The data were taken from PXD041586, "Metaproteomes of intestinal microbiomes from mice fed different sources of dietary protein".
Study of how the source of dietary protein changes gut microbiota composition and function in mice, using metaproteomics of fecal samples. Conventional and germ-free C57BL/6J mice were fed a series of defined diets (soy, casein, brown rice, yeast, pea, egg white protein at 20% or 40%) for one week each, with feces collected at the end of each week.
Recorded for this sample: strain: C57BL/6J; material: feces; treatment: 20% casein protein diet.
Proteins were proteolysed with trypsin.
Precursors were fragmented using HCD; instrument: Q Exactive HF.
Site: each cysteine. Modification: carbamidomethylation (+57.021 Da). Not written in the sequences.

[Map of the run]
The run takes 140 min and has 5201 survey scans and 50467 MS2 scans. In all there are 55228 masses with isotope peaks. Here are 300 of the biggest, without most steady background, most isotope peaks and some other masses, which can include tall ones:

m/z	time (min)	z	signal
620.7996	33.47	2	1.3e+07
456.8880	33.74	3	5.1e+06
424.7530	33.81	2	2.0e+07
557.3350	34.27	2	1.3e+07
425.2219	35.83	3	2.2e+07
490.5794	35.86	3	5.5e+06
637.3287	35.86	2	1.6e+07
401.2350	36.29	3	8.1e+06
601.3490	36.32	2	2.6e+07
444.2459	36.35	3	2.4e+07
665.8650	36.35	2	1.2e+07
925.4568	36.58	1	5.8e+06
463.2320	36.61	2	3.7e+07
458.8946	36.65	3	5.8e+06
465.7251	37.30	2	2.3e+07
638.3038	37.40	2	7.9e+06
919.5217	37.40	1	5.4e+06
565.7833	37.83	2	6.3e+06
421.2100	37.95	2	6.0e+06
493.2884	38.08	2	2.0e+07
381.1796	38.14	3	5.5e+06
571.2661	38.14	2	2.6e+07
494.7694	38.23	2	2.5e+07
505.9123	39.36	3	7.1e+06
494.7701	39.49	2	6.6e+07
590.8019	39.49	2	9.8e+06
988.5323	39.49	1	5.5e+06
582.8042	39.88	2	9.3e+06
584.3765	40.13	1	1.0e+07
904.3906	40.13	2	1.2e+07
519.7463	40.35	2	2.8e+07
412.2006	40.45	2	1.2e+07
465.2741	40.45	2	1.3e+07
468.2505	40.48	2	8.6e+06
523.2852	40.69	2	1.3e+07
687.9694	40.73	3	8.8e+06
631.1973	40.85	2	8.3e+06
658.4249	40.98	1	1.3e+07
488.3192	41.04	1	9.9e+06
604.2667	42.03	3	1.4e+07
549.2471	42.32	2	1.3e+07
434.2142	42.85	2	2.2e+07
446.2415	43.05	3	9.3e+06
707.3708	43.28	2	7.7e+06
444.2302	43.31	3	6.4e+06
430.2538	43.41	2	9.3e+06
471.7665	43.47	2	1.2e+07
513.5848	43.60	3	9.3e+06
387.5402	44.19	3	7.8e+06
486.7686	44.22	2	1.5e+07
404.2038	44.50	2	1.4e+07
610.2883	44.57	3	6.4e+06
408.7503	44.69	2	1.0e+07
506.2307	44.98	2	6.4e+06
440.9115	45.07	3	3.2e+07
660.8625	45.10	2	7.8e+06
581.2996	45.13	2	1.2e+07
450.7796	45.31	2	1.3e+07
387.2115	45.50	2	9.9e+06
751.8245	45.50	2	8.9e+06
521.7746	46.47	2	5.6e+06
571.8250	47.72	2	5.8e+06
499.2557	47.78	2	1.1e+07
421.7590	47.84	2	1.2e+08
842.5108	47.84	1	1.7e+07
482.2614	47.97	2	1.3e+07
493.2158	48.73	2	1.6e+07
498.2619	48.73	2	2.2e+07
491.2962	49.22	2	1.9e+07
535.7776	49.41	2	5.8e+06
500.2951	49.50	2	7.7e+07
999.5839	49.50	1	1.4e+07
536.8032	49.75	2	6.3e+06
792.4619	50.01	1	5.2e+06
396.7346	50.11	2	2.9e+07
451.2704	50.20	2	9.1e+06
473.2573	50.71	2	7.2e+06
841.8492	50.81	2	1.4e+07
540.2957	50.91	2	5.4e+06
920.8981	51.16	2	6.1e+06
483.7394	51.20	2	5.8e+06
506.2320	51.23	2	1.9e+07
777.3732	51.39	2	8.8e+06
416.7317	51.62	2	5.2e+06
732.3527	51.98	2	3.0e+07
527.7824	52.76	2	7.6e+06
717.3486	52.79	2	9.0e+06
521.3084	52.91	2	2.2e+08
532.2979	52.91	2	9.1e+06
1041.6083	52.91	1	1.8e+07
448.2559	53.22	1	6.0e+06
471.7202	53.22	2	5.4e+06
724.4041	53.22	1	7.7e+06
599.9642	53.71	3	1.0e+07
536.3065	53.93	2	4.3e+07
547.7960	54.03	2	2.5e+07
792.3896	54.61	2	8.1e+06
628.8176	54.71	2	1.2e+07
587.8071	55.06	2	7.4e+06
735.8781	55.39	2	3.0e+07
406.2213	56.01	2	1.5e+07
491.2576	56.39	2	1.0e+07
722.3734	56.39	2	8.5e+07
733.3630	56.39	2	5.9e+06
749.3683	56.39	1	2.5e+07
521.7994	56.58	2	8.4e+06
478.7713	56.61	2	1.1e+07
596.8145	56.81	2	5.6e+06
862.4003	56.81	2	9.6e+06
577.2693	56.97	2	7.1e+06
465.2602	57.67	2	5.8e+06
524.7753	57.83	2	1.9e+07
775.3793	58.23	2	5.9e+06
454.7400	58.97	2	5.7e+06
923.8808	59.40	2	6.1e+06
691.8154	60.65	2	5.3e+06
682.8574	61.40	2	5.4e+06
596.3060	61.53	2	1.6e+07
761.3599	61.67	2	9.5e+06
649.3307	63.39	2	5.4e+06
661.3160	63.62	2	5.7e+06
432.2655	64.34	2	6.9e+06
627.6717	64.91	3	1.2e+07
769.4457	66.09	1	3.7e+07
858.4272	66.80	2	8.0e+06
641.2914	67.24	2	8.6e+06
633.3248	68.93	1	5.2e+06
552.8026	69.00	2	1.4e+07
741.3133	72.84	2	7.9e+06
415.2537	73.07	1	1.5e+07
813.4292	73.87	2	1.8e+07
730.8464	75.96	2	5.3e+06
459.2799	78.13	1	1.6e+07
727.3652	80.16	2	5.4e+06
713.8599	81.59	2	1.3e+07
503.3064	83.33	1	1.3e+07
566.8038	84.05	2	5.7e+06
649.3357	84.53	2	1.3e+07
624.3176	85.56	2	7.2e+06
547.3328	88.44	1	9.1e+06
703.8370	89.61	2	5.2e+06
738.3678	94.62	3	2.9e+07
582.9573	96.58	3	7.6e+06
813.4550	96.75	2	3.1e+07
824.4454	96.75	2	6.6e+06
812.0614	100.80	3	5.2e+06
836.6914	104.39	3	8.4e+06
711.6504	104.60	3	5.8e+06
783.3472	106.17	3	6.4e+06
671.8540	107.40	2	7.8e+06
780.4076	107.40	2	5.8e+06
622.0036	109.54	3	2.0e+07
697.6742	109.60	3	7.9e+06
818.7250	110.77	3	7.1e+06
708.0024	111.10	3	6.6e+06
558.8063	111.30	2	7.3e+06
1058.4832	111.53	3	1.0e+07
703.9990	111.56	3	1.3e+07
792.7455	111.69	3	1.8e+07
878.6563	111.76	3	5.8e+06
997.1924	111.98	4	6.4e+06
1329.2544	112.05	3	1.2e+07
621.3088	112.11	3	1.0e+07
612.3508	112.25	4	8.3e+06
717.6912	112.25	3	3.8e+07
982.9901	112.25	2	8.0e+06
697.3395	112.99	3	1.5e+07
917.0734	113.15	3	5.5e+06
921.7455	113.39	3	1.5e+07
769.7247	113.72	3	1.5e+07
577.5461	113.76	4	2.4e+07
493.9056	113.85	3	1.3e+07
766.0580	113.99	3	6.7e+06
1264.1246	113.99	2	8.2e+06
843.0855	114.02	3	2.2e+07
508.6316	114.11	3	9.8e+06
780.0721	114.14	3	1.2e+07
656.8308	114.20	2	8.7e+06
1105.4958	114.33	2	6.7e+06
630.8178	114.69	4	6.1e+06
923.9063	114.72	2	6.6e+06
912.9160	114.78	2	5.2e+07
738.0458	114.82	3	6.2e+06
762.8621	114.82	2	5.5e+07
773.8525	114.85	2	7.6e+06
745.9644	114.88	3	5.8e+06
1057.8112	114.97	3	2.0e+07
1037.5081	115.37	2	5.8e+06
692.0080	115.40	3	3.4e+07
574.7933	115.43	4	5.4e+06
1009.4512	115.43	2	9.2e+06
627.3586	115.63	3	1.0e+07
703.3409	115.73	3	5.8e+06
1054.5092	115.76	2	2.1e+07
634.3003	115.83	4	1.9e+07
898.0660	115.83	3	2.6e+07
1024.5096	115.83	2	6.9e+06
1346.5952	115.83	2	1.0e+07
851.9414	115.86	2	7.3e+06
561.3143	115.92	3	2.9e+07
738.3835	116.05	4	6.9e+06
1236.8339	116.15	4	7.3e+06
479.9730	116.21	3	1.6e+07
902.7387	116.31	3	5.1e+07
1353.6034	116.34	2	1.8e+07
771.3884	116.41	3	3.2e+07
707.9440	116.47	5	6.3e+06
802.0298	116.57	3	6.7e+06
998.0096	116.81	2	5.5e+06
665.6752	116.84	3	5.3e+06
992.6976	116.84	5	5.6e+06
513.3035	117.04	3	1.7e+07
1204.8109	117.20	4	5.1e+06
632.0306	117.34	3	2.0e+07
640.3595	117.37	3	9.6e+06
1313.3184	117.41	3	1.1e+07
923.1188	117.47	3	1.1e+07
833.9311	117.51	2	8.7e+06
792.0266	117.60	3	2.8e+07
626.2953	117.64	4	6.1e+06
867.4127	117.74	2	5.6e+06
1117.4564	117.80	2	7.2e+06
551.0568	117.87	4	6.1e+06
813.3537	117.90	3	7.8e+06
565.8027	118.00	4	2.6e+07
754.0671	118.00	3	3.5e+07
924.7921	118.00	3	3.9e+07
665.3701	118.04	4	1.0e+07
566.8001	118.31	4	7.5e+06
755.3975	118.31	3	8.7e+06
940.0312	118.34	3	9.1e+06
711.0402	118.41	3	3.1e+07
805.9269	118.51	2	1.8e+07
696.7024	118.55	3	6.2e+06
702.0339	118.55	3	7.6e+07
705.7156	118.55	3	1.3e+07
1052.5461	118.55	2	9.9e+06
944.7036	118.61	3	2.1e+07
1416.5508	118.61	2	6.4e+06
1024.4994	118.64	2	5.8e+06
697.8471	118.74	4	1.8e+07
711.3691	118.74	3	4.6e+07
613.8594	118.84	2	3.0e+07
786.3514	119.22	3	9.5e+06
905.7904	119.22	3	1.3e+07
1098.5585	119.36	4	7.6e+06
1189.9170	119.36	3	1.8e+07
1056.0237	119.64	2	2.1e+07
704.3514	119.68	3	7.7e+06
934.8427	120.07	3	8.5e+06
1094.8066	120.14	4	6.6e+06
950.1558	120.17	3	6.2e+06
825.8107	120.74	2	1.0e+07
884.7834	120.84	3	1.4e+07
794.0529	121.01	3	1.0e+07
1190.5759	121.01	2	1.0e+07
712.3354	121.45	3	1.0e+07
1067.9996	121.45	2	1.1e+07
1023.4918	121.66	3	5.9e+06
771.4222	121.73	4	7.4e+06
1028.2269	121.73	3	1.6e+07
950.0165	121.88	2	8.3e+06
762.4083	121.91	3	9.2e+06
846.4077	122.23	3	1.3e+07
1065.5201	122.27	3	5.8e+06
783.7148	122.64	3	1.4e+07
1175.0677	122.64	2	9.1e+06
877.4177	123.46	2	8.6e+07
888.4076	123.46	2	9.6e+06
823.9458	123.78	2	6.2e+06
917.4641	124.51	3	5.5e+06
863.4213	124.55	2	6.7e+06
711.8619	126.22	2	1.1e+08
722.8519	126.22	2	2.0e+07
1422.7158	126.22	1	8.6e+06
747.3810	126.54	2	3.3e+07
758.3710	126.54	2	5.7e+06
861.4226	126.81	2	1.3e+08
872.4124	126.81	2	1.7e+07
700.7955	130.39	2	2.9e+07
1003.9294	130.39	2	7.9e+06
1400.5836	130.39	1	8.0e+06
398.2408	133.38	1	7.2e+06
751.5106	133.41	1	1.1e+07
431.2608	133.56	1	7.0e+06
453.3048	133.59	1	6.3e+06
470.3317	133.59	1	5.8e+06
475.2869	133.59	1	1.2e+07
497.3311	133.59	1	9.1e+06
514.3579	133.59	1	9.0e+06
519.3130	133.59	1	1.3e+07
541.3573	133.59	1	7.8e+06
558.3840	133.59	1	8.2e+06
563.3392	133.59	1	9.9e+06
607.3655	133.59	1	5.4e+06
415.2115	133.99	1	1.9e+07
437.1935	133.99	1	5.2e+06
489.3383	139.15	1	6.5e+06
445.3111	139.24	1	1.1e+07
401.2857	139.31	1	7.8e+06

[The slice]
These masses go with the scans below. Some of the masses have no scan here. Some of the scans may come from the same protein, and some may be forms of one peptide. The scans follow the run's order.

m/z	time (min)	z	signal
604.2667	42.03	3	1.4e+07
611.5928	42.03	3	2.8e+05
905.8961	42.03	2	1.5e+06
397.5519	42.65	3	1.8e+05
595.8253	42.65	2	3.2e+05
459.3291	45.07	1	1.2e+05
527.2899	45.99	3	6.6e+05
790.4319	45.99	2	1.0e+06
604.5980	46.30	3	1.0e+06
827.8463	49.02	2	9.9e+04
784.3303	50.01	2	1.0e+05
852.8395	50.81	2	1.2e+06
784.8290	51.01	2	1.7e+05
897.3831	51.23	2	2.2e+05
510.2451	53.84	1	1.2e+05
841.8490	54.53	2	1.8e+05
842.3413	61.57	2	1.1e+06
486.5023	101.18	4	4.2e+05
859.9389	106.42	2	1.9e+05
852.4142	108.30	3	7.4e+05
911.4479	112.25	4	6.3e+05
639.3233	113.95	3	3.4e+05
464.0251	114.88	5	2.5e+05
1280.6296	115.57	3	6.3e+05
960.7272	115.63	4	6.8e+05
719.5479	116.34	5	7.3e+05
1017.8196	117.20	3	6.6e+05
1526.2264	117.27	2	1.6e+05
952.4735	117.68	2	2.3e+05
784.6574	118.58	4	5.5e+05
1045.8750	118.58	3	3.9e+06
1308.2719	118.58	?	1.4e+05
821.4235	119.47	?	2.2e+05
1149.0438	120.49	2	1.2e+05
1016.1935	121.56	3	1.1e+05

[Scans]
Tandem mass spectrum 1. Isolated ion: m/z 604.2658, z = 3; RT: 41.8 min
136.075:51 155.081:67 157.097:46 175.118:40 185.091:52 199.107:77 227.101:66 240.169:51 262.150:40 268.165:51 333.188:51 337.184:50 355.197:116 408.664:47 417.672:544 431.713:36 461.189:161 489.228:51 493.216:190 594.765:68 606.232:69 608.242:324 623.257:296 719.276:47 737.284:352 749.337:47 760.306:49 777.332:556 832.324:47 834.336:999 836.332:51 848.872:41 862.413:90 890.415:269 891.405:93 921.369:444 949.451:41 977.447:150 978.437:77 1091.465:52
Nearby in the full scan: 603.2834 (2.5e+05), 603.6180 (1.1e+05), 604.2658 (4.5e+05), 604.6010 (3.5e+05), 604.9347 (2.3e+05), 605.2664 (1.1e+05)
Likeliest peptide: KNCGYPGISPEDCASR (confidence 99%)
Source protein: Trefoil factor 2 (Tff2, Q03404, Mus musculus)
Peak labels:
ion	m/z
y1	175.12
y2	262.15
y3	333.19
y4	493.22
y5	608.24
y6	737.28
y7	834.34
y7++	417.67
y8	921.37
y8++	461.19
y10	1091.47
y11++	594.77
b5	623.26
b7	777.33
b8	890.42
b9	977.45
b9++	489.23
y6-H2O	719.28
y7-H2O++	408.66
b5-NH3	606.23
b7-NH3	760.31
a7	749.34
a9	949.45
int(PG)	155.08
int(SP-CO)	157.10
int(SP)	185.09
int(PE-CO)	199.11
int(PE)	227.10
int(PGI)	268.17
int(PGIS)	355.20
Y immonium	136.08

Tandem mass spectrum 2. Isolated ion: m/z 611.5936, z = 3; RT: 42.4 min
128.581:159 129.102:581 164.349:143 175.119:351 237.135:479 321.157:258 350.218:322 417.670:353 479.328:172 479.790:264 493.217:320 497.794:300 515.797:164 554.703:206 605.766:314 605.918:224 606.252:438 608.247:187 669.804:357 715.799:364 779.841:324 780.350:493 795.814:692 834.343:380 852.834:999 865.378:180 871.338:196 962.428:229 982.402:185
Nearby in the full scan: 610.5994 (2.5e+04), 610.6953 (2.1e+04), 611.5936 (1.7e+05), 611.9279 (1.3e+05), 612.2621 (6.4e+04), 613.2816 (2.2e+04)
Likeliest peptide: none found

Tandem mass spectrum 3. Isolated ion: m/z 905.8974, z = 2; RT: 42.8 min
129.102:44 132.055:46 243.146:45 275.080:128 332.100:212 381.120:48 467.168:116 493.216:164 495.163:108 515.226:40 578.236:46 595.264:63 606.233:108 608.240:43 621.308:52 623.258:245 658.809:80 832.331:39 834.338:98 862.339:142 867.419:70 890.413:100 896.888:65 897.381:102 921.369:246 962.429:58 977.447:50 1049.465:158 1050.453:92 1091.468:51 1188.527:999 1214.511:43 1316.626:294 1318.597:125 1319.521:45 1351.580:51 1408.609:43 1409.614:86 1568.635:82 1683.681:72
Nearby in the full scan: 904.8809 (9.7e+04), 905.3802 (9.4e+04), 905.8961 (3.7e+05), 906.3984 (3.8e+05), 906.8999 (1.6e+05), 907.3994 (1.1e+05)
Same neutral mass as scan 1, in a different charge state. Shared peaks include that scan's b5, b8, b9, y4, y5, y7, y8 and y10.
Likeliest peptide: KNCGYPGISPEDCASR (confidence 99%)
Source protein: Trefoil factor 2 (Tff2, Q03404, Mus musculus)
Peak labels:
ion	m/z
y4	493.22
y5	608.24
y7	834.34
y8	921.37
y10	1091.47
y11	1188.53
y12	1351.58
y13	1408.61
y14	1568.64
b2	243.15
b5	623.26
b8	890.41
b9	977.45
b5-NH3	606.23
a5	595.26
precursor-H2O++	896.89
precursor-NH3++	897.38
int(NC)	275.08
int(NCG)	332.10
int(CGY)	381.12
int(NCGY)	495.16

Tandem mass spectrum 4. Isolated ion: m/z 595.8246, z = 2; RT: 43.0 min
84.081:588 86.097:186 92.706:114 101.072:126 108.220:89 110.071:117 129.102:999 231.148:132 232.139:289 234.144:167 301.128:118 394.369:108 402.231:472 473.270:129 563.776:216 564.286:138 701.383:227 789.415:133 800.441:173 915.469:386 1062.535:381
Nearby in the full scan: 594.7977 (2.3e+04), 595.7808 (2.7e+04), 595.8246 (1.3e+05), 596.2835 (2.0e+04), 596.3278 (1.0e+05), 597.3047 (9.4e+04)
Likeliest peptide: KSEKSTGAAPSK (confidence 85%); or none of these (confidence 15%)
Source protein: Methyltransferase-like protein 17, mitochondrial (CFC21_088512, A0A9R1IJR1, Triticum aestivum)
Peak labels:
ion	m/z
y2	234.14
y4	402.23
y11	1062.54
b4	473.27
b8	789.42
y1-H2O	129.10
K-NH3 immonium	84.08

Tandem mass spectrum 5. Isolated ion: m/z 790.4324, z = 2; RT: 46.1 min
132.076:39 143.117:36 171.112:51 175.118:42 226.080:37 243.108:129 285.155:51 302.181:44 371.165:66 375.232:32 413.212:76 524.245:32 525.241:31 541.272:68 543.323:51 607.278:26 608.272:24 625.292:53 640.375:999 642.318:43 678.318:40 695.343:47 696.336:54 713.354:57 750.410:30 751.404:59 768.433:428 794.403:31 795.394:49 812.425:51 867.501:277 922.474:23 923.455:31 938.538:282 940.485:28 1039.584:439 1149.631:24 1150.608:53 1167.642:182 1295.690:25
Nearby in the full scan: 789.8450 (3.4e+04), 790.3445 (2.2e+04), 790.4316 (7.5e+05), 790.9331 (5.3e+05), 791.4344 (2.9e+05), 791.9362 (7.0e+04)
Likeliest peptide: AVNQQTAVQPPATVR (confidence 99%)
Source protein: Aminopeptidase N (Anpep, P97449, Mus musculus)
Peak labels:
ion	m/z
y1	175.12
y3	375.23
y5	543.32
y6	640.38
y7	768.43
y8	867.50
y9	938.54
y10	1039.58
y11	1167.64
y12	1295.69
b2	171.11
b3	285.16
b4	413.21
b5	541.27
b6	642.32
b7	713.35
b8	812.43
b9	940.49
y7-NH3	751.40
y11-H2O	1149.63
y11-NH3	1150.61
b5-NH3	524.25
b6-NH3	625.29
b7-H2O	695.34
b8-NH3	795.39
b9-H2O	922.47
b9-NH3	923.46
a2	143.12
int(NQ)	243.11
int(NQQ)	371.17

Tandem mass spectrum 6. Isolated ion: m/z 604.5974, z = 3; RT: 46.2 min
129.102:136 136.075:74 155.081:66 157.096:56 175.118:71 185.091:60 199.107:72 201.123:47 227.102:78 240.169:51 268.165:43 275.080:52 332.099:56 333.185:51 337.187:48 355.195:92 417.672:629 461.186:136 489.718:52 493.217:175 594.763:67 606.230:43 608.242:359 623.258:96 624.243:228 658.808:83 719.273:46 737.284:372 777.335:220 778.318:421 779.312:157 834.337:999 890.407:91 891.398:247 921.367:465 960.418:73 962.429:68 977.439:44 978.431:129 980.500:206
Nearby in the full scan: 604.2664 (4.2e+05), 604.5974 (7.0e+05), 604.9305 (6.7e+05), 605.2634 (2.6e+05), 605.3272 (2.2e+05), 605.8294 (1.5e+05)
Against scan 3, this peptide measures about 0.99 Da heavier. Recurring here: scan 3's y4, y5, y7 and y8. Moved by the same mass: scan 3's b5 to 624.24, b8 to 891.40, b9 to 978.43.
Likeliest peptide: KN(+0.98)CGYPGISPEDCASR (confidence 95%)
Source protein: Trefoil factor 2 (Tff2, Q03404, Mus musculus)
Peak labels:
ion	m/z
y1	175.12
y3	333.19
y4	493.22
y5	608.24
y6	737.28
y7	834.34
y7++	417.67
y8	921.37
y11++	594.76
b5	624.24
b7	778.32
b8	891.40
b9	978.43
b9++	489.72
y6-H2O	719.27
b2-NH3	227.10
b5-H2O	606.23
b9-H2O	960.42
int(PG)	155.08
int(SP-CO)	157.10
int(SP)	185.09
int(IS)	201.12
int(PGI)	268.17
int(PGIS)	355.20
Y immonium	136.08

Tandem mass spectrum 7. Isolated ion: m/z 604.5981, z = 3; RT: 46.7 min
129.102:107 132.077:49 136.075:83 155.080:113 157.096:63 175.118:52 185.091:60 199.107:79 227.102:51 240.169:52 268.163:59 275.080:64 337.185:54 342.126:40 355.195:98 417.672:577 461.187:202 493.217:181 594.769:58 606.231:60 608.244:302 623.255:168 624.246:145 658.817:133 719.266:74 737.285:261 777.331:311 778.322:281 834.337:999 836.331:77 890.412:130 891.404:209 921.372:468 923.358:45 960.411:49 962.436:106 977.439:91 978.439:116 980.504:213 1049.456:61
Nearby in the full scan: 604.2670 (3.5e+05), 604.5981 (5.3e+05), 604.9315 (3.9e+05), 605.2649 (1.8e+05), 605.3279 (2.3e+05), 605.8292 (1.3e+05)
Same precursor as scan 6 and at about the same time. The peaks in common include that scan's y1, y4, y5, y6, y7, y7++, y8 and y11++.
Likeliest peptide: KN(+0.98)CGYPGISPEDCASR (confidence 75%); or KNCGYPGISPEDCASR isolated at M+1 (confidence 15%)
A deamidated peptide is hard to tell from a heavier isotope of the unmodified one.
Source protein: Trefoil factor 2 (Tff2, Q03404, Mus musculus)
Peak labels (top candidate):
ion	m/z
y1	175.12
y4	493.22
y5	608.24
y6	737.29
y7	834.34
y7++	417.67
y8	921.37
y11++	594.77
b4	461.19
b5	624.25
b7	778.32
b8	891.40
b9	978.44
y6-H2O	719.27
b2-NH3	227.10
b5-H2O	606.23
b9-H2O	960.41
int(PG)	155.08
int(SP-CO)	157.10
int(SP)	185.09
int(PGI)	268.16
int(PGIS)	355.20
Y immonium	136.08

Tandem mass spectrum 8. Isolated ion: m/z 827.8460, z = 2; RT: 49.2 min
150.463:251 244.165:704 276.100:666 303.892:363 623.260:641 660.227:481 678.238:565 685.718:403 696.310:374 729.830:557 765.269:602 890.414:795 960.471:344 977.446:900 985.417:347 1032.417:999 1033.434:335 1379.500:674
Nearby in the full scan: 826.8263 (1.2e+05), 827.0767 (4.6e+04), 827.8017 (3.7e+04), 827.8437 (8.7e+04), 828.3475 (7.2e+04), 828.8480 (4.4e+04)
Compared with scan 1, this peptide measures about 156.10 Da lighter. Recurring here: that scan's b5, b8 and b9. Moved by the same mass: scan 1's y7 to 678.24 (y6 here), y8 to 765.27 (y7 here).
Likeliest peptide: KNCGYPGISPEDCAS (confidence 60%); or none of these (confidence 40%)
Source protein: Trefoil factor 2 (Tff2, Q03404, Mus musculus), if the peptide is right
Peak labels:
ion	m/z
y6	678.24
y7	765.27
y10	1032.42
b5	623.26
b8	890.41
b9	977.45
y6-H2O	660.23

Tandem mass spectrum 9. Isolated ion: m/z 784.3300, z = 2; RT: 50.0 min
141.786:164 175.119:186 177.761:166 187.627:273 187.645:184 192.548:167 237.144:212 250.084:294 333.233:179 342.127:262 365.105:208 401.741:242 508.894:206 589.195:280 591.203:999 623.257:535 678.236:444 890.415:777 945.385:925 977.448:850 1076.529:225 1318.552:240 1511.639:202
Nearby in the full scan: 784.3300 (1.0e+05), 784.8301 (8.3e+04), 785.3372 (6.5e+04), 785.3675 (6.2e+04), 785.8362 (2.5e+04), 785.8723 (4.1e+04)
Against scan 1, the neutral mass is about 243.13 Da lighter. The peaks in common include scan 1's b5, b8 and b9. Shifted by that mass: that scan's y4 to 250.08 (y2 here), y5 to 365.11 (y3 here), y7 to 591.20 (y5 here), y8 to 678.24 (y6 here).
Likeliest peptide: KNCGYPGISPEDCA (confidence 90%)
Source protein: Trefoil factor 2 (Tff2, Q03404, Mus musculus)
Peak labels:
ion	m/z
y2	250.08
y3	365.11
y5	591.20
y6	678.24
y9	945.39
b5	623.26
b8	890.42
b9	977.45
b12	1318.55
int(PED)	342.13

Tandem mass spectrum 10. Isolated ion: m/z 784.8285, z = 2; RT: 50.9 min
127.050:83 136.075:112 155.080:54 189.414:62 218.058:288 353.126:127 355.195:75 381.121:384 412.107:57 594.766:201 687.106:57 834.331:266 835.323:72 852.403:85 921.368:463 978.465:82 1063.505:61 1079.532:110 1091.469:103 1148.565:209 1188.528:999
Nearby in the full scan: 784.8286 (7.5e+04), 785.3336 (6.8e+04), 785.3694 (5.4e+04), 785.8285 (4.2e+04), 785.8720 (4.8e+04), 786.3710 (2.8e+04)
Against scan 1, the neutral mass is about 242.13 Da lighter. Recurring here: that scan's y7, y8, y10 and y11++. Moved by the same mass: scan 1's b5 to 381.12 (b3 here).
Likeliest peptide: CGYPGISPEDCASR (confidence 90%)
Source protein: Trefoil factor 2 (Tff2, Q03404, Mus musculus)
Peak labels:
ion	m/z
y7	834.33
y8	921.37
y10	1091.47
y11	1188.53
y11++	594.77
b2	218.06
b3	381.12
a3	353.13
int(PG)	155.08
int(PGIS)	355.20
Y immonium	136.08

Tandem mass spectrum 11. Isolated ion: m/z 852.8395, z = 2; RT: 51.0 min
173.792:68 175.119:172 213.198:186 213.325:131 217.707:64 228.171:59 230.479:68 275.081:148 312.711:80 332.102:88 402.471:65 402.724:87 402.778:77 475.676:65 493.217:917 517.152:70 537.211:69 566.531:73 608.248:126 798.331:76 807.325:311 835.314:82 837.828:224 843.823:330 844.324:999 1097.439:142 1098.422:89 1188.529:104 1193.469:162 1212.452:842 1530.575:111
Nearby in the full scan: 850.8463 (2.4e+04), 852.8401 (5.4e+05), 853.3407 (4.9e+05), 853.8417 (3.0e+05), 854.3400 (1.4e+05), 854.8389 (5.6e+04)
Likeliest peptide: unidentified

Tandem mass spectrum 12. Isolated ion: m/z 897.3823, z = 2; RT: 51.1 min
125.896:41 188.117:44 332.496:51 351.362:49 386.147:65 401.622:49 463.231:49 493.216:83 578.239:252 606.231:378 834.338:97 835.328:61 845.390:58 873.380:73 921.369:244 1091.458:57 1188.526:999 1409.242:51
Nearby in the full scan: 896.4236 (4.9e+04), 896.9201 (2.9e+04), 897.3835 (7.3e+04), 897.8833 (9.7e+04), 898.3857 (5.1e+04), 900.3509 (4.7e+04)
Likeliest peptide: KN(-17.03)CGYPGISPEDCASR (confidence 40%); or none of these (confidence 60%)
Source protein: Trefoil factor 2 (Tff2, Q03404, Mus musculus), if the peptide is right
Peak labels:
ion	m/z
y4	493.22
y7	834.34
y8	921.37
y11	1188.53
b3	386.15
b5	606.23
b8	873.38
a5	578.24
a8	845.39

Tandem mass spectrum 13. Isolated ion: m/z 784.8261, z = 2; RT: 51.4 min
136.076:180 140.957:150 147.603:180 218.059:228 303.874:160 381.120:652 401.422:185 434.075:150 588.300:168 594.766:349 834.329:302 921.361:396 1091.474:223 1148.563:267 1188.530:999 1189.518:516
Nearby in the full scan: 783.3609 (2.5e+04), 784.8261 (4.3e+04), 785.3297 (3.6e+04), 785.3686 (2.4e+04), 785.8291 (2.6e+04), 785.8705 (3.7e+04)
Same precursor as scan 10. Shared peaks include that scan's b2, b3, y7, y8, y10, y11 and y11++.
Likeliest peptide: CGYPGISPEDCASR (confidence 90%)
Source protein: Trefoil factor 2 (Tff2, Q03404, Mus musculus)
Peak labels:
ion	m/z
y7	834.33
y8	921.36
y10	1091.47
y11	1188.53
y11++	594.77
b2	218.06
b3	381.12
Y immonium	136.08

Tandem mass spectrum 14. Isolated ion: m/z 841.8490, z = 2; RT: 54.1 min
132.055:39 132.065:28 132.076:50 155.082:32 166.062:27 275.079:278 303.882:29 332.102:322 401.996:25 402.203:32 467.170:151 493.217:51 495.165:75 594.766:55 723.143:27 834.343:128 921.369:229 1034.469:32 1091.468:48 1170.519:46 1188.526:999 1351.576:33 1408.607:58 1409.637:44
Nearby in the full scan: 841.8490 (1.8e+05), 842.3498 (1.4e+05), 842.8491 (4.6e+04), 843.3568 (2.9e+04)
Compared with scan 10, this peptide measures about 114.04 Da heavier. Recurring here: that scan's y7, y8, y10, y11 and y11++. Shifted by that mass: that scan's b2 to 332.10 (b3 here), b3 to 495.17 (b4 here).
Likeliest peptide: NCGYPGISPEDCASR (confidence 99%)
Source protein: Trefoil factor 2 (Tff2, Q03404, Mus musculus)
Peak labels:
ion	m/z
y4	493.22
y7	834.34
y8	921.37
y10	1091.47
y11	1188.53
y11++	594.77
y12	1351.58
y13	1408.61
b2	275.08
b3	332.10
b4	495.17
y11-H2O	1170.52
a4	467.17
int(PG)	155.08

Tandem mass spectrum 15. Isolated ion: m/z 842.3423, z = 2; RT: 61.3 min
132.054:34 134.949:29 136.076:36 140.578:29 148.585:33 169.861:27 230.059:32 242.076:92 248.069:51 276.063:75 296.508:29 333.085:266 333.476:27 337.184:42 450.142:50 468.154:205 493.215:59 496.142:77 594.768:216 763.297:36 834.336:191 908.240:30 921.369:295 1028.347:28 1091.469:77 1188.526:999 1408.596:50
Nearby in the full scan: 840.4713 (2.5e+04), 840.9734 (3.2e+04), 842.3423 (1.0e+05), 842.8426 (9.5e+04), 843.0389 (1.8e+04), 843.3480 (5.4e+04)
Relative to scan 14, this peptide measures about 0.99 Da heavier. The peaks in common include that scan's y4, y7, y8, y10, y11, y11++ and y13. Moved by the same mass: scan 14's b2 to 276.06, b3 to 333.09, b4 to 496.14.
Likeliest peptide: N(+0.98)CGYPGISPEDCASR (confidence 99%)
Source protein: Trefoil factor 2 (Tff2, Q03404, Mus musculus)
Peak labels:
ion	m/z
y4	493.22
y7	834.34
y8	921.37
y10	1091.47
y11	1188.53
y11++	594.77
y13	1408.60
b2	276.06
b3	333.09
b4	496.14
b7	763.30
a2	248.07
a4	468.15
Y immonium	136.08

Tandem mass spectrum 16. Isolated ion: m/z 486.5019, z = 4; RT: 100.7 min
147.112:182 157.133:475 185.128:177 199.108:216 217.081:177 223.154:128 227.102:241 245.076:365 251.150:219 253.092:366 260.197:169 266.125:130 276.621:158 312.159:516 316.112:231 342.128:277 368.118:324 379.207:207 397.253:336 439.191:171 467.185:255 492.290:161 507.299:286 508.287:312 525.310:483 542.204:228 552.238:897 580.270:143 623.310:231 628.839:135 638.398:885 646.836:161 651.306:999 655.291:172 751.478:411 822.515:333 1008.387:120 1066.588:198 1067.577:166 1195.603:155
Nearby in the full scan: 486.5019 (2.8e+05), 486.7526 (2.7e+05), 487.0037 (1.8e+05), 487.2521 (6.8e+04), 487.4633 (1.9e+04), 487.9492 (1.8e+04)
Likeliest peptide: not identified

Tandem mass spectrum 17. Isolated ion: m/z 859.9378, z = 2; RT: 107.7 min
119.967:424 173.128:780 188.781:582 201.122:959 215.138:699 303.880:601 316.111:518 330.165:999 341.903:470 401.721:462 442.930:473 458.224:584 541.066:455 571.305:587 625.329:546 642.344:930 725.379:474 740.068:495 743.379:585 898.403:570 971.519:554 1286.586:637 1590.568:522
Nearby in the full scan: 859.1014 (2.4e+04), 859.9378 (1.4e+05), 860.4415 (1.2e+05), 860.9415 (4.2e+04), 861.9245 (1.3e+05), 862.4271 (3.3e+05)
Likeliest peptide: ITDLQATLDGEEISLT (confidence 85%); or none of these (confidence 15%)
Source protein: Calcium-activated chloride channel regulator 4A (Clca4a, Q6Q473, Mus musculus)
Peak labels:
ion	m/z
b2	215.14
b3	330.17
b5	571.31
b6	642.34
b7	743.38
b9	971.52
b12	1286.59
b6-NH3	625.33
b7-H2O	725.38
int(IS-CO)	173.13
int(IS)	201.12
int(GEE)	316.11
int(TDLQ)	458.22

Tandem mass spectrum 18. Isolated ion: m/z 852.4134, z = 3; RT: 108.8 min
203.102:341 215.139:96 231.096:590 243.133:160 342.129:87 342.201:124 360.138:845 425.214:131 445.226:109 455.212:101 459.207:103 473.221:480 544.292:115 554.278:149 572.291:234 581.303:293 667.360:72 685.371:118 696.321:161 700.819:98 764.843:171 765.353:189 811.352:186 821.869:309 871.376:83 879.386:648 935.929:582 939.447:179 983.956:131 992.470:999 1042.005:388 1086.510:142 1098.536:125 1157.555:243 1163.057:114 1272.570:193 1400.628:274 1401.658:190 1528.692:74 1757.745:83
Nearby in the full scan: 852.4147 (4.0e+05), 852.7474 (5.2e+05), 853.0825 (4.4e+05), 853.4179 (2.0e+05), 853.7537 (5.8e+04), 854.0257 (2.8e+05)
Likeliest peptide: TEELVLLDNGAGADAFKDDGVYSR (confidence 99%)
Source protein: Calcium-activated chloride channel regulator 4A (Clca4a, Q6Q473, Mus musculus)
Peak labels:
ion	m/z
y3	425.21
y5	581.30
y6	696.32
y7	811.35
y8	939.45
y9	1086.51
y10	1157.56
y11	1272.57
y13	1400.63
y13++	700.82
y15	1528.69
y15++	764.84
y16++	821.87
y17	1757.75
y17++	879.39
y18++	935.93
y19++	992.47
y20++	1042.01
y21++	1098.54
y22++	1163.06
b2	231.10
b3	360.14
b4	473.22
b5	572.29
b6	685.37
y19-NH3++	983.96
b3-H2O	342.13
b4-H2O	455.21
b5-H2O	554.28
b6-H2O	667.36
a2	203.10
a4	445.23
a5	544.29
int(EL-CO)	215.14
int(EL)	243.13
int(ELV)	342.20

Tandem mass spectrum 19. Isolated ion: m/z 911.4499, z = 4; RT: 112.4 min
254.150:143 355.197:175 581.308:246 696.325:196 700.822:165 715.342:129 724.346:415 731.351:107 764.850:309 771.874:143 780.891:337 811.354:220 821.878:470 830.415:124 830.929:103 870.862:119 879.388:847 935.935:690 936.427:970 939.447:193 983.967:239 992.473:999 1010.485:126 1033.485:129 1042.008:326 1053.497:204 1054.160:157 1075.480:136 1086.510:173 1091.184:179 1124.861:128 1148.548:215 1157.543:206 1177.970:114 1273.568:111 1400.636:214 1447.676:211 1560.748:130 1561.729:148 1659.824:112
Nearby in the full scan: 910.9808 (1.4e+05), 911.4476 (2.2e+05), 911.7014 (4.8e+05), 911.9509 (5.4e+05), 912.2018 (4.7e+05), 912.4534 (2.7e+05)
Compared with scan 18, the neutral mass is about 1087.55 Da heavier. Shared peaks include that scan's y13, y13++, y15++, y16++, y17++, y18++, y19++ and y20++. Shifted by that mass: scan 18's b3 to 1447.68 (b14 here), b4 to 1560.75 (b15 here), b5 to 1659.82 (b16 here).
Likeliest peptide: VTATIESNSGKTEELVLLDNGAGADAFKDDGVYSR (confidence 90%)
Source protein: Calcium-activated chloride channel regulator 4A (Clca4a, Q6Q473, Mus musculus)
Peak labels:
ion	m/z
y5	581.31
y6	696.33
y7	811.35
y8	939.45
y9	1086.51
y10	1157.54
y13	1400.64
y13++	700.82
y15++	764.85
y16++	821.88
y17++	879.39
y18++	935.94
y19++	992.47
y20++	1042.01
b14	1447.68
b14++	724.35
b15	1560.75
b15++	780.89
b16	1659.82
b16++	830.42
y17-NH3++	870.86
y19-NH3++	983.97
y20-NH3++	1033.49
b3-H2O	254.15
b4-H2O	355.20
b14-H2O++	715.34
b15-H2O++	771.87

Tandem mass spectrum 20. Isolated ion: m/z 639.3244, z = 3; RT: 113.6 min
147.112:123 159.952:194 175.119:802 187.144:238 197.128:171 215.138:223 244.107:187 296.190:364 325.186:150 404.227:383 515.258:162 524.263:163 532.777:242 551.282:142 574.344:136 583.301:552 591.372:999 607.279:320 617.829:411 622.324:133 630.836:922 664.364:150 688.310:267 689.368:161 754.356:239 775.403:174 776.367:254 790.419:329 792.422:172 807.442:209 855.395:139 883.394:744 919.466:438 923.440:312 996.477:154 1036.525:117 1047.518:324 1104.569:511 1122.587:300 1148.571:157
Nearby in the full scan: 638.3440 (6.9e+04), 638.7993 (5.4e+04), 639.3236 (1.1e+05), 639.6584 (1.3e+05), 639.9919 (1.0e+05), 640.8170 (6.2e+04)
Likeliest peptide: RFSSEFELQQLEQFK (confidence 98%)
Source protein: Aminopeptidase N (Anpep, P97449, Mus musculus)
Peak labels:
ion	m/z
y1	147.11
y4	551.28
y5	664.36
y6	792.42
b5	607.28
b6	754.36
b7	883.39
b8	996.48
y3-H2O	404.23
y6-NH3	775.40
a7	855.40

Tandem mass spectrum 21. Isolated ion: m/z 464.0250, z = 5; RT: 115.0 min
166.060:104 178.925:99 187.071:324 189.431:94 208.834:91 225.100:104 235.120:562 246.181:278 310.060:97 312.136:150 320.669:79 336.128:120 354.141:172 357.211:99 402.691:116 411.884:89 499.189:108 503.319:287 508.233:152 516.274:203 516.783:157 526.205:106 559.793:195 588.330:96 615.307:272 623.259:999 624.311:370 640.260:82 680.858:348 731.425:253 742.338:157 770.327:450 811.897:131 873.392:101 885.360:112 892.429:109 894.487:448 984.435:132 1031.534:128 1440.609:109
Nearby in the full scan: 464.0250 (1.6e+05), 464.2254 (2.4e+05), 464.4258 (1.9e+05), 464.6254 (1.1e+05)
Likeliest peptide: ADPHLCDFLESHYLDKEVK (confidence 99%)
Source protein: Ferritin (Q3UCL5, Mus musculus)
Peak labels:
ion	m/z
y2	246.18
y4	503.32
y6	731.43
y7	894.49
y8	1031.53
y8++	516.27
y9++	559.79
y10++	624.31
y11++	680.86
y13++	811.90
b2	187.07
y3-H2O	357.21
y10-H2O++	615.31
int(ESH-H2O)	336.13
int(ESH)	354.14
int(PHLC)	508.23
int(HLCD)	526.21
int(PHLCD)	623.26
int(PHLCDF)	770.33

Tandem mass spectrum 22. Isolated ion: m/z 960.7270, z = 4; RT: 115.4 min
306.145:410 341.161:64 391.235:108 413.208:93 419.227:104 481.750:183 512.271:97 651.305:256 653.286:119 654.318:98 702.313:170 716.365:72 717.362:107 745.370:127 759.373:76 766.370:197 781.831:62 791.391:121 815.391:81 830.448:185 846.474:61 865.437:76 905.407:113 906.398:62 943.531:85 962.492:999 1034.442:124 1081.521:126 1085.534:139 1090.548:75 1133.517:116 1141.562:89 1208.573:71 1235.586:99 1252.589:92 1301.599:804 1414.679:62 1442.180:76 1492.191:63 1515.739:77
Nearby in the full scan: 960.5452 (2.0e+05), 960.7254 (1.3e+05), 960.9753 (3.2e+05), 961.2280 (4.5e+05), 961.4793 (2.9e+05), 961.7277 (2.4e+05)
Likeliest peptide: AAYIPGWVVDGEIQGNPPRPETTEATQPVLEDFSR (confidence 90%)
Source protein: Calcium-activated chloride channel regulator 4A (Clca4a, Q6Q473, Mus musculus) (or a close relative)
Peak labels:
ion	m/z
y5	653.29
y6	766.37
y7	865.44
y8	962.49
y8++	481.75
y9	1090.55
y19++	1085.53
y26++	1442.18
b3	306.15
b4	419.23
b7	759.37
a4	391.24
int(PGW)	341.16
int(PGWVVD)	654.32

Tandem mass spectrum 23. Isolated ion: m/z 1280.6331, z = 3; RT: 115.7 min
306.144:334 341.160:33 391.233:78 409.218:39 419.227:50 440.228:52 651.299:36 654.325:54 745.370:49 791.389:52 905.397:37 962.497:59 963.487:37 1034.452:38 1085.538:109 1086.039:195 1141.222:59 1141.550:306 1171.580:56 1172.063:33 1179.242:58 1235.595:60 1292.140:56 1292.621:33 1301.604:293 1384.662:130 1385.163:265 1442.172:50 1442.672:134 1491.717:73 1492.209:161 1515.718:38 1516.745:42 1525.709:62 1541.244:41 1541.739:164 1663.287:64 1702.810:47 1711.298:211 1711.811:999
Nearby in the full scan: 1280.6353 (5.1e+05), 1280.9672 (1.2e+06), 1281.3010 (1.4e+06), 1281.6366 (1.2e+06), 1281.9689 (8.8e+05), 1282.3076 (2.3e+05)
Same neutral mass as scan 22, in a different charge state and at about the same time. Shared peaks include that scan's b3, b4, y8, y19++ and y26++.
Likeliest peptide: AAYIPGWVVDGEIQGNPPRPETTEATQPVLEDFSR (confidence 90%)
Source protein: Calcium-activated chloride channel regulator 4A (Clca4a, Q6Q473, Mus musculus) (or a close relative)
Peak labels:
ion	m/z
y3	409.22
y8	962.50
y19++	1085.54
y25++	1384.66
y26++	1442.17
y27++	1491.72
y28++	1541.24
b3	306.14
b4	419.23
y31-NH3++	1702.81
a4	391.23
y19++ isotope	1086.04
y25++ isotope	1385.16
y26++ isotope	1442.67
y27++ isotope	1492.21

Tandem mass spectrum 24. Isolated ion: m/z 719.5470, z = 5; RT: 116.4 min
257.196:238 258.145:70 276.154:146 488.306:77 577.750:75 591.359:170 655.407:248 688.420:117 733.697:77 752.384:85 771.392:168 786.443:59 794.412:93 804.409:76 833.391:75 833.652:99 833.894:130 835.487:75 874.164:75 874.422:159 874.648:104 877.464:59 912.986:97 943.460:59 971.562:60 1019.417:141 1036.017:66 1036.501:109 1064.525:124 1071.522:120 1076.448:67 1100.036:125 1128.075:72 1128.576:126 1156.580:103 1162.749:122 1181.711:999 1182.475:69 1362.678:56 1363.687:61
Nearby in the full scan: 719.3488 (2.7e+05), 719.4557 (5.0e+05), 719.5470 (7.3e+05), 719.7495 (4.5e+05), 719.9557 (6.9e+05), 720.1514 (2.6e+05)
Likeliest peptide: VYDLHGSCSYILAQVCHPQPGDEDFTIVLEK isolated at M+3 (confidence 60%); or none of these (confidence 40%)
Source protein: Fc gamma binding protein (FCGBP, A0AAA9SGY6, Bos taurus), if the peptide is right
Peak labels:
ion	m/z
y2	276.15
y4	488.31
y12	1362.68
y14++	794.41
b9	1019.42
b10	1182.48
b22+++	833.39
y2-H2O	258.15
y12 isotope	1363.69

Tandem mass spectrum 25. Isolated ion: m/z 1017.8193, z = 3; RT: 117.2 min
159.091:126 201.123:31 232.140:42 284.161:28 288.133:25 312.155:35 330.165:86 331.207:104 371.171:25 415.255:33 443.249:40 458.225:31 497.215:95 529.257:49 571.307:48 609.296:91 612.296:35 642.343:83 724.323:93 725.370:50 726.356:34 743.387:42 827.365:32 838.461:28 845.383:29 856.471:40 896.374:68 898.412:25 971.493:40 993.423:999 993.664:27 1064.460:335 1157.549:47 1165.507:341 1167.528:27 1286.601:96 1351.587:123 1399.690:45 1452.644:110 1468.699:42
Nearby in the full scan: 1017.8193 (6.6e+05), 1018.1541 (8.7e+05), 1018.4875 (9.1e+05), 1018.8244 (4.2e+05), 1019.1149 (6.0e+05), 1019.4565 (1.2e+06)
Against scan 17, the neutral mass is about 1332.58 Da heavier. Recurring here: that scan's b3, b5, b6, b7 and b12.
Likeliest peptide: ITDLQATLDGEEISLTWTAPGDDYDVGR (confidence 99%)
Source protein: Calcium-activated chloride channel regulator 4A (Clca4a, Q6Q473, Mus musculus)
Peak labels:
ion	m/z
y2	232.14
y3	331.21
y5	609.30
y6	724.32
y8	896.37
y9	993.42
y9++	497.22
y10	1064.46
y11	1165.51
y12	1351.59
y13	1452.64
b3	330.17
b4	443.25
b5	571.31
b6	642.34
b7	743.39
b8	856.47
b9	971.49
b12	1286.60
b13	1399.69
b3-H2O	312.16
b8-H2O	838.46
b14-H2O	1468.70
a4	415.26
int(IS)	201.12
int(TW)	288.13
int(TDLQ)	458.23
W immonium	159.09

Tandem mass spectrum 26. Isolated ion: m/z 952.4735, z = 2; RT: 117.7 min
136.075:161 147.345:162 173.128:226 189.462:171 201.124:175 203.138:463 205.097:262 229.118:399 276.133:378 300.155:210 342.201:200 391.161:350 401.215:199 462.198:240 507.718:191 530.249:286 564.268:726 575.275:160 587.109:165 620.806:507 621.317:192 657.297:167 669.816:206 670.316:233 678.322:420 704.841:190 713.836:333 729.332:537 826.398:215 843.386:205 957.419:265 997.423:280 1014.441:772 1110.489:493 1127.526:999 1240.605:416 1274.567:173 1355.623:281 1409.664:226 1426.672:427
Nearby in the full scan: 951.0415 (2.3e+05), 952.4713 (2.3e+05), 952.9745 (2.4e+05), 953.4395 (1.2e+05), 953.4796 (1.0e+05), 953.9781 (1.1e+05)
Likeliest peptide: LATDEAQNNGLIDAFGALA (confidence 99%)
Source protein: Calcium-activated chloride channel regulator 4A (Clca4a, Q6Q473, Mus musculus)
Peak labels:
ion	m/z
y2	203.14
b5	530.25
b7	729.33
b8	843.39
b9	957.42
b10	1014.44
b11	1127.53
b12	1240.61
b13	1355.62
b14	1426.67
b10-NH3	997.42
b11-NH3	1110.49
b14-NH3	1409.66
int(ID-CO)	201.12
int(FG)	205.10
int(ID)	229.12
int(AFG)	276.13
int(IDA)	300.16
int(LID)	342.20
int(DAFG)	391.16

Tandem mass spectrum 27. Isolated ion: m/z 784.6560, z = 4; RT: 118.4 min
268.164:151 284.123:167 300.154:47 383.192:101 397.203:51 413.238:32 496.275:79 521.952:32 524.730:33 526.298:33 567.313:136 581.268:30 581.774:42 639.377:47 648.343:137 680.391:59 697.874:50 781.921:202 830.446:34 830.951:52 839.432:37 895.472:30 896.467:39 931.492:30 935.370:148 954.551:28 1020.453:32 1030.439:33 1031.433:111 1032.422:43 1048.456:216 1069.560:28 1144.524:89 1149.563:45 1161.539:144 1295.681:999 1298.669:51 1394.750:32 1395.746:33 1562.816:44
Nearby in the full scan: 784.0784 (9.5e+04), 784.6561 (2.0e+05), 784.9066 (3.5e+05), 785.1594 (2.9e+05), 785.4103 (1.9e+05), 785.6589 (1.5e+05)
Likeliest peptide: LNENGYEDIIIAIDPAVPEDTTIIEHIK (confidence 90%)
Source protein: Calcium-activated chloride channel regulator 4A (Clca4a, Q6Q473, Mus musculus)
Peak labels:
ion	m/z
y4	526.30
y5	639.38
y8	954.55
y11	1295.68
y11++	648.34
y12	1394.75
y12++	697.87
y14	1562.82
y14++	781.92
y15++	839.43
y17++	931.49
b8	935.37
b9	1048.46
b10	1161.54
b9-H2O	1030.44
b9-NH3	1031.43
b10-NH3	1144.52
a9	1020.45
int(PAV)	268.16
int(DPA)	284.12
int(AID)	300.15
int(DPAV)	383.19
int(IAID)	413.24
y12 isotope	1395.75

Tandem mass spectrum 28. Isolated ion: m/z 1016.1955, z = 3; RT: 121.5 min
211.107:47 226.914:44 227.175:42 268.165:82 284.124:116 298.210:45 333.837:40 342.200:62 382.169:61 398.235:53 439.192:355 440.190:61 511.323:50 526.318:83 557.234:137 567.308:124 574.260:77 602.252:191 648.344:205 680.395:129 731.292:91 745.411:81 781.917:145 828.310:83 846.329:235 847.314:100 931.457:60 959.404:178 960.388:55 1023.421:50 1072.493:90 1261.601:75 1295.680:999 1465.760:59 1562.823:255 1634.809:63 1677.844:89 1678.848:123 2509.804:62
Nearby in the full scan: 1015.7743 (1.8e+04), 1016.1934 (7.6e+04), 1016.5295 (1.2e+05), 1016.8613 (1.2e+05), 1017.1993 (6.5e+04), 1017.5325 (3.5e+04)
Likeliest peptide: LN(-17.03)GNGYEDIIIAIDPAVPEDTTIIEHIK (confidence 30%); or LNGN(-17.03)GYEDIIIAIDPAVPEDTTIIEHIK (confidence 10%); or none of these (confidence 60%)
Localization is not certain.
Source protein: a variant or close relative of Calcium-activated chloride channel regulator 4A (Clca4a, Q6Q473, Mus musculus), if the peptide is right
Peak labels (top candidate):
ion	m/z
y11	1295.68
y11++	648.34
y13	1465.76
y14	1562.82
y14++	781.92
y15	1677.84
b2	211.11
b4	382.17
b5	439.19
b6	602.25
b7	731.29
b8	846.33
b9	959.40
b10	1072.49
b8-H2O	828.31
b16-H2O	1634.81
a6	574.26
int(II)	227.18
int(PAV)	268.17
int(DPA)	284.12
int(IIA)	298.21
int(DII)	342.20
y15 isotope	1678.85

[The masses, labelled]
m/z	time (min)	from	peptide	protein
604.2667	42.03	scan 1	KNCGYPGISPEDCASR	Tff2
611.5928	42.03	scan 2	no label	-
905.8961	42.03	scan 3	KNCGYPGISPEDCASR	Tff2
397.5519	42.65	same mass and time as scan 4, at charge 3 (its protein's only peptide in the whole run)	KSEKSTGAAPSK	Methyltransferase-like protein 17, mitochondrial (A0A9R1IJR1) (rests on one peptide)
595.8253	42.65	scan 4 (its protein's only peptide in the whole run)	KSEKSTGAAPSK	Methyltransferase-like protein 17, mitochondrial (A0A9R1IJR1) (rests on one peptide)
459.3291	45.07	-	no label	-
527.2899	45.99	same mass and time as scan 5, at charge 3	AVNQQTAVQPPATVR	Anpep
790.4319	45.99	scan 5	AVNQQTAVQPPATVR	Anpep
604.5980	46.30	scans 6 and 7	KN(+0.98)CGYPGISPEDCASR	Tff2
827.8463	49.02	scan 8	KNCGYPGISPEDCAS (uncertain)	Tff2, if the peptide is right
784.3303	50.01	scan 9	KNCGYPGISPEDCA	Tff2
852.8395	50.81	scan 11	no label	-
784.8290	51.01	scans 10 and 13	CGYPGISPEDCASR	Tff2
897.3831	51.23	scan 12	KN(-17.03)CGYPGISPEDCASR (only a guess)	Tff2, if the peptide is right
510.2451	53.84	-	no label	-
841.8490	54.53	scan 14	NCGYPGISPEDCASR	Tff2
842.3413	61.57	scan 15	N(+0.98)CGYPGISPEDCASR	Tff2
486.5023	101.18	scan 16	no label	-
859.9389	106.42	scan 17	ITDLQATLDGEEISLT	Clca4a
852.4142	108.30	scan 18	TEELVLLDNGAGADAFKDDGVYSR	Clca4a
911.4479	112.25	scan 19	VTATIESNSGKTEELVLLDNGAGADAFKDDGVYSR	Clca4a
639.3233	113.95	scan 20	RFSSEFELQQLEQFK	Anpep
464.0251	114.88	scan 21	ADPHLCDFLESHYLDKEVK	Ferritin (Q3UCL5)
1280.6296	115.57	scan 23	AAYIPGWVVDGEIQGNPPRPETTEATQPVLEDFSR	Clca4a (or a close relative)
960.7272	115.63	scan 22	AAYIPGWVVDGEIQGNPPRPETTEATQPVLEDFSR	Clca4a (or a close relative)
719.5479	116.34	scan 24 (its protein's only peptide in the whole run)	VYDLHGSCSYILAQVCHPQPGDEDFTIVLEK isolated at M+3 (uncertain)	FCGBP, if the peptide is right (rests on one peptide)
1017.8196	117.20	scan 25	ITDLQATLDGEEISLTWTAPGDDYDVGR	Clca4a
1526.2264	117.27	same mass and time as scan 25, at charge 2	ITDLQATLDGEEISLTWTAPGDDYDVGR	Clca4a
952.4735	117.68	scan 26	LATDEAQNNGLIDAFGALA	Clca4a
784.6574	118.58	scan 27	LNENGYEDIIIAIDPAVPEDTTIIEHIK	Clca4a
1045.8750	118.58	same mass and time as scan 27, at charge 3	LNENGYEDIIIAIDPAVPEDTTIIEHIK	Clca4a
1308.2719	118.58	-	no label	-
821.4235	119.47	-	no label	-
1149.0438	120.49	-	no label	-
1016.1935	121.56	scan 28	LN(-17.03)GNGYEDIIIAIDPAVPEDTTIIEHIK (only a guess)	a variant or close relative of Clca4a, if the peptide is right

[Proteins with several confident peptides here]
- Scans 1, 3, 6, 7, 9, 10, 13, 14 and 15: 4 peptides of Trefoil factor 2 (Tff2, Q03404, Mus musculus). These scans cover residues 89-104 of its 129 residues. Scans 8 and 12 may belong here too.
- Scans 5 and 20: 2 peptides of Aminopeptidase N (Anpep, P97449, Mus musculus). These scans cover residues 523-537 and 907-921 of its 966 residues.
- Scans 17, 18, 19, 22, 23, 25, 26 and 27: 7 peptides of Calcium-activated chloride channel regulator 4A (Clca4a, Q6Q473, Mus musculus). These scans cover residues 27-54, 460-478, 630-664, 699-733 and 759-786 of its 924 residues. 1 of the peptides could also come from a close relative. Scan 28 may belong here too.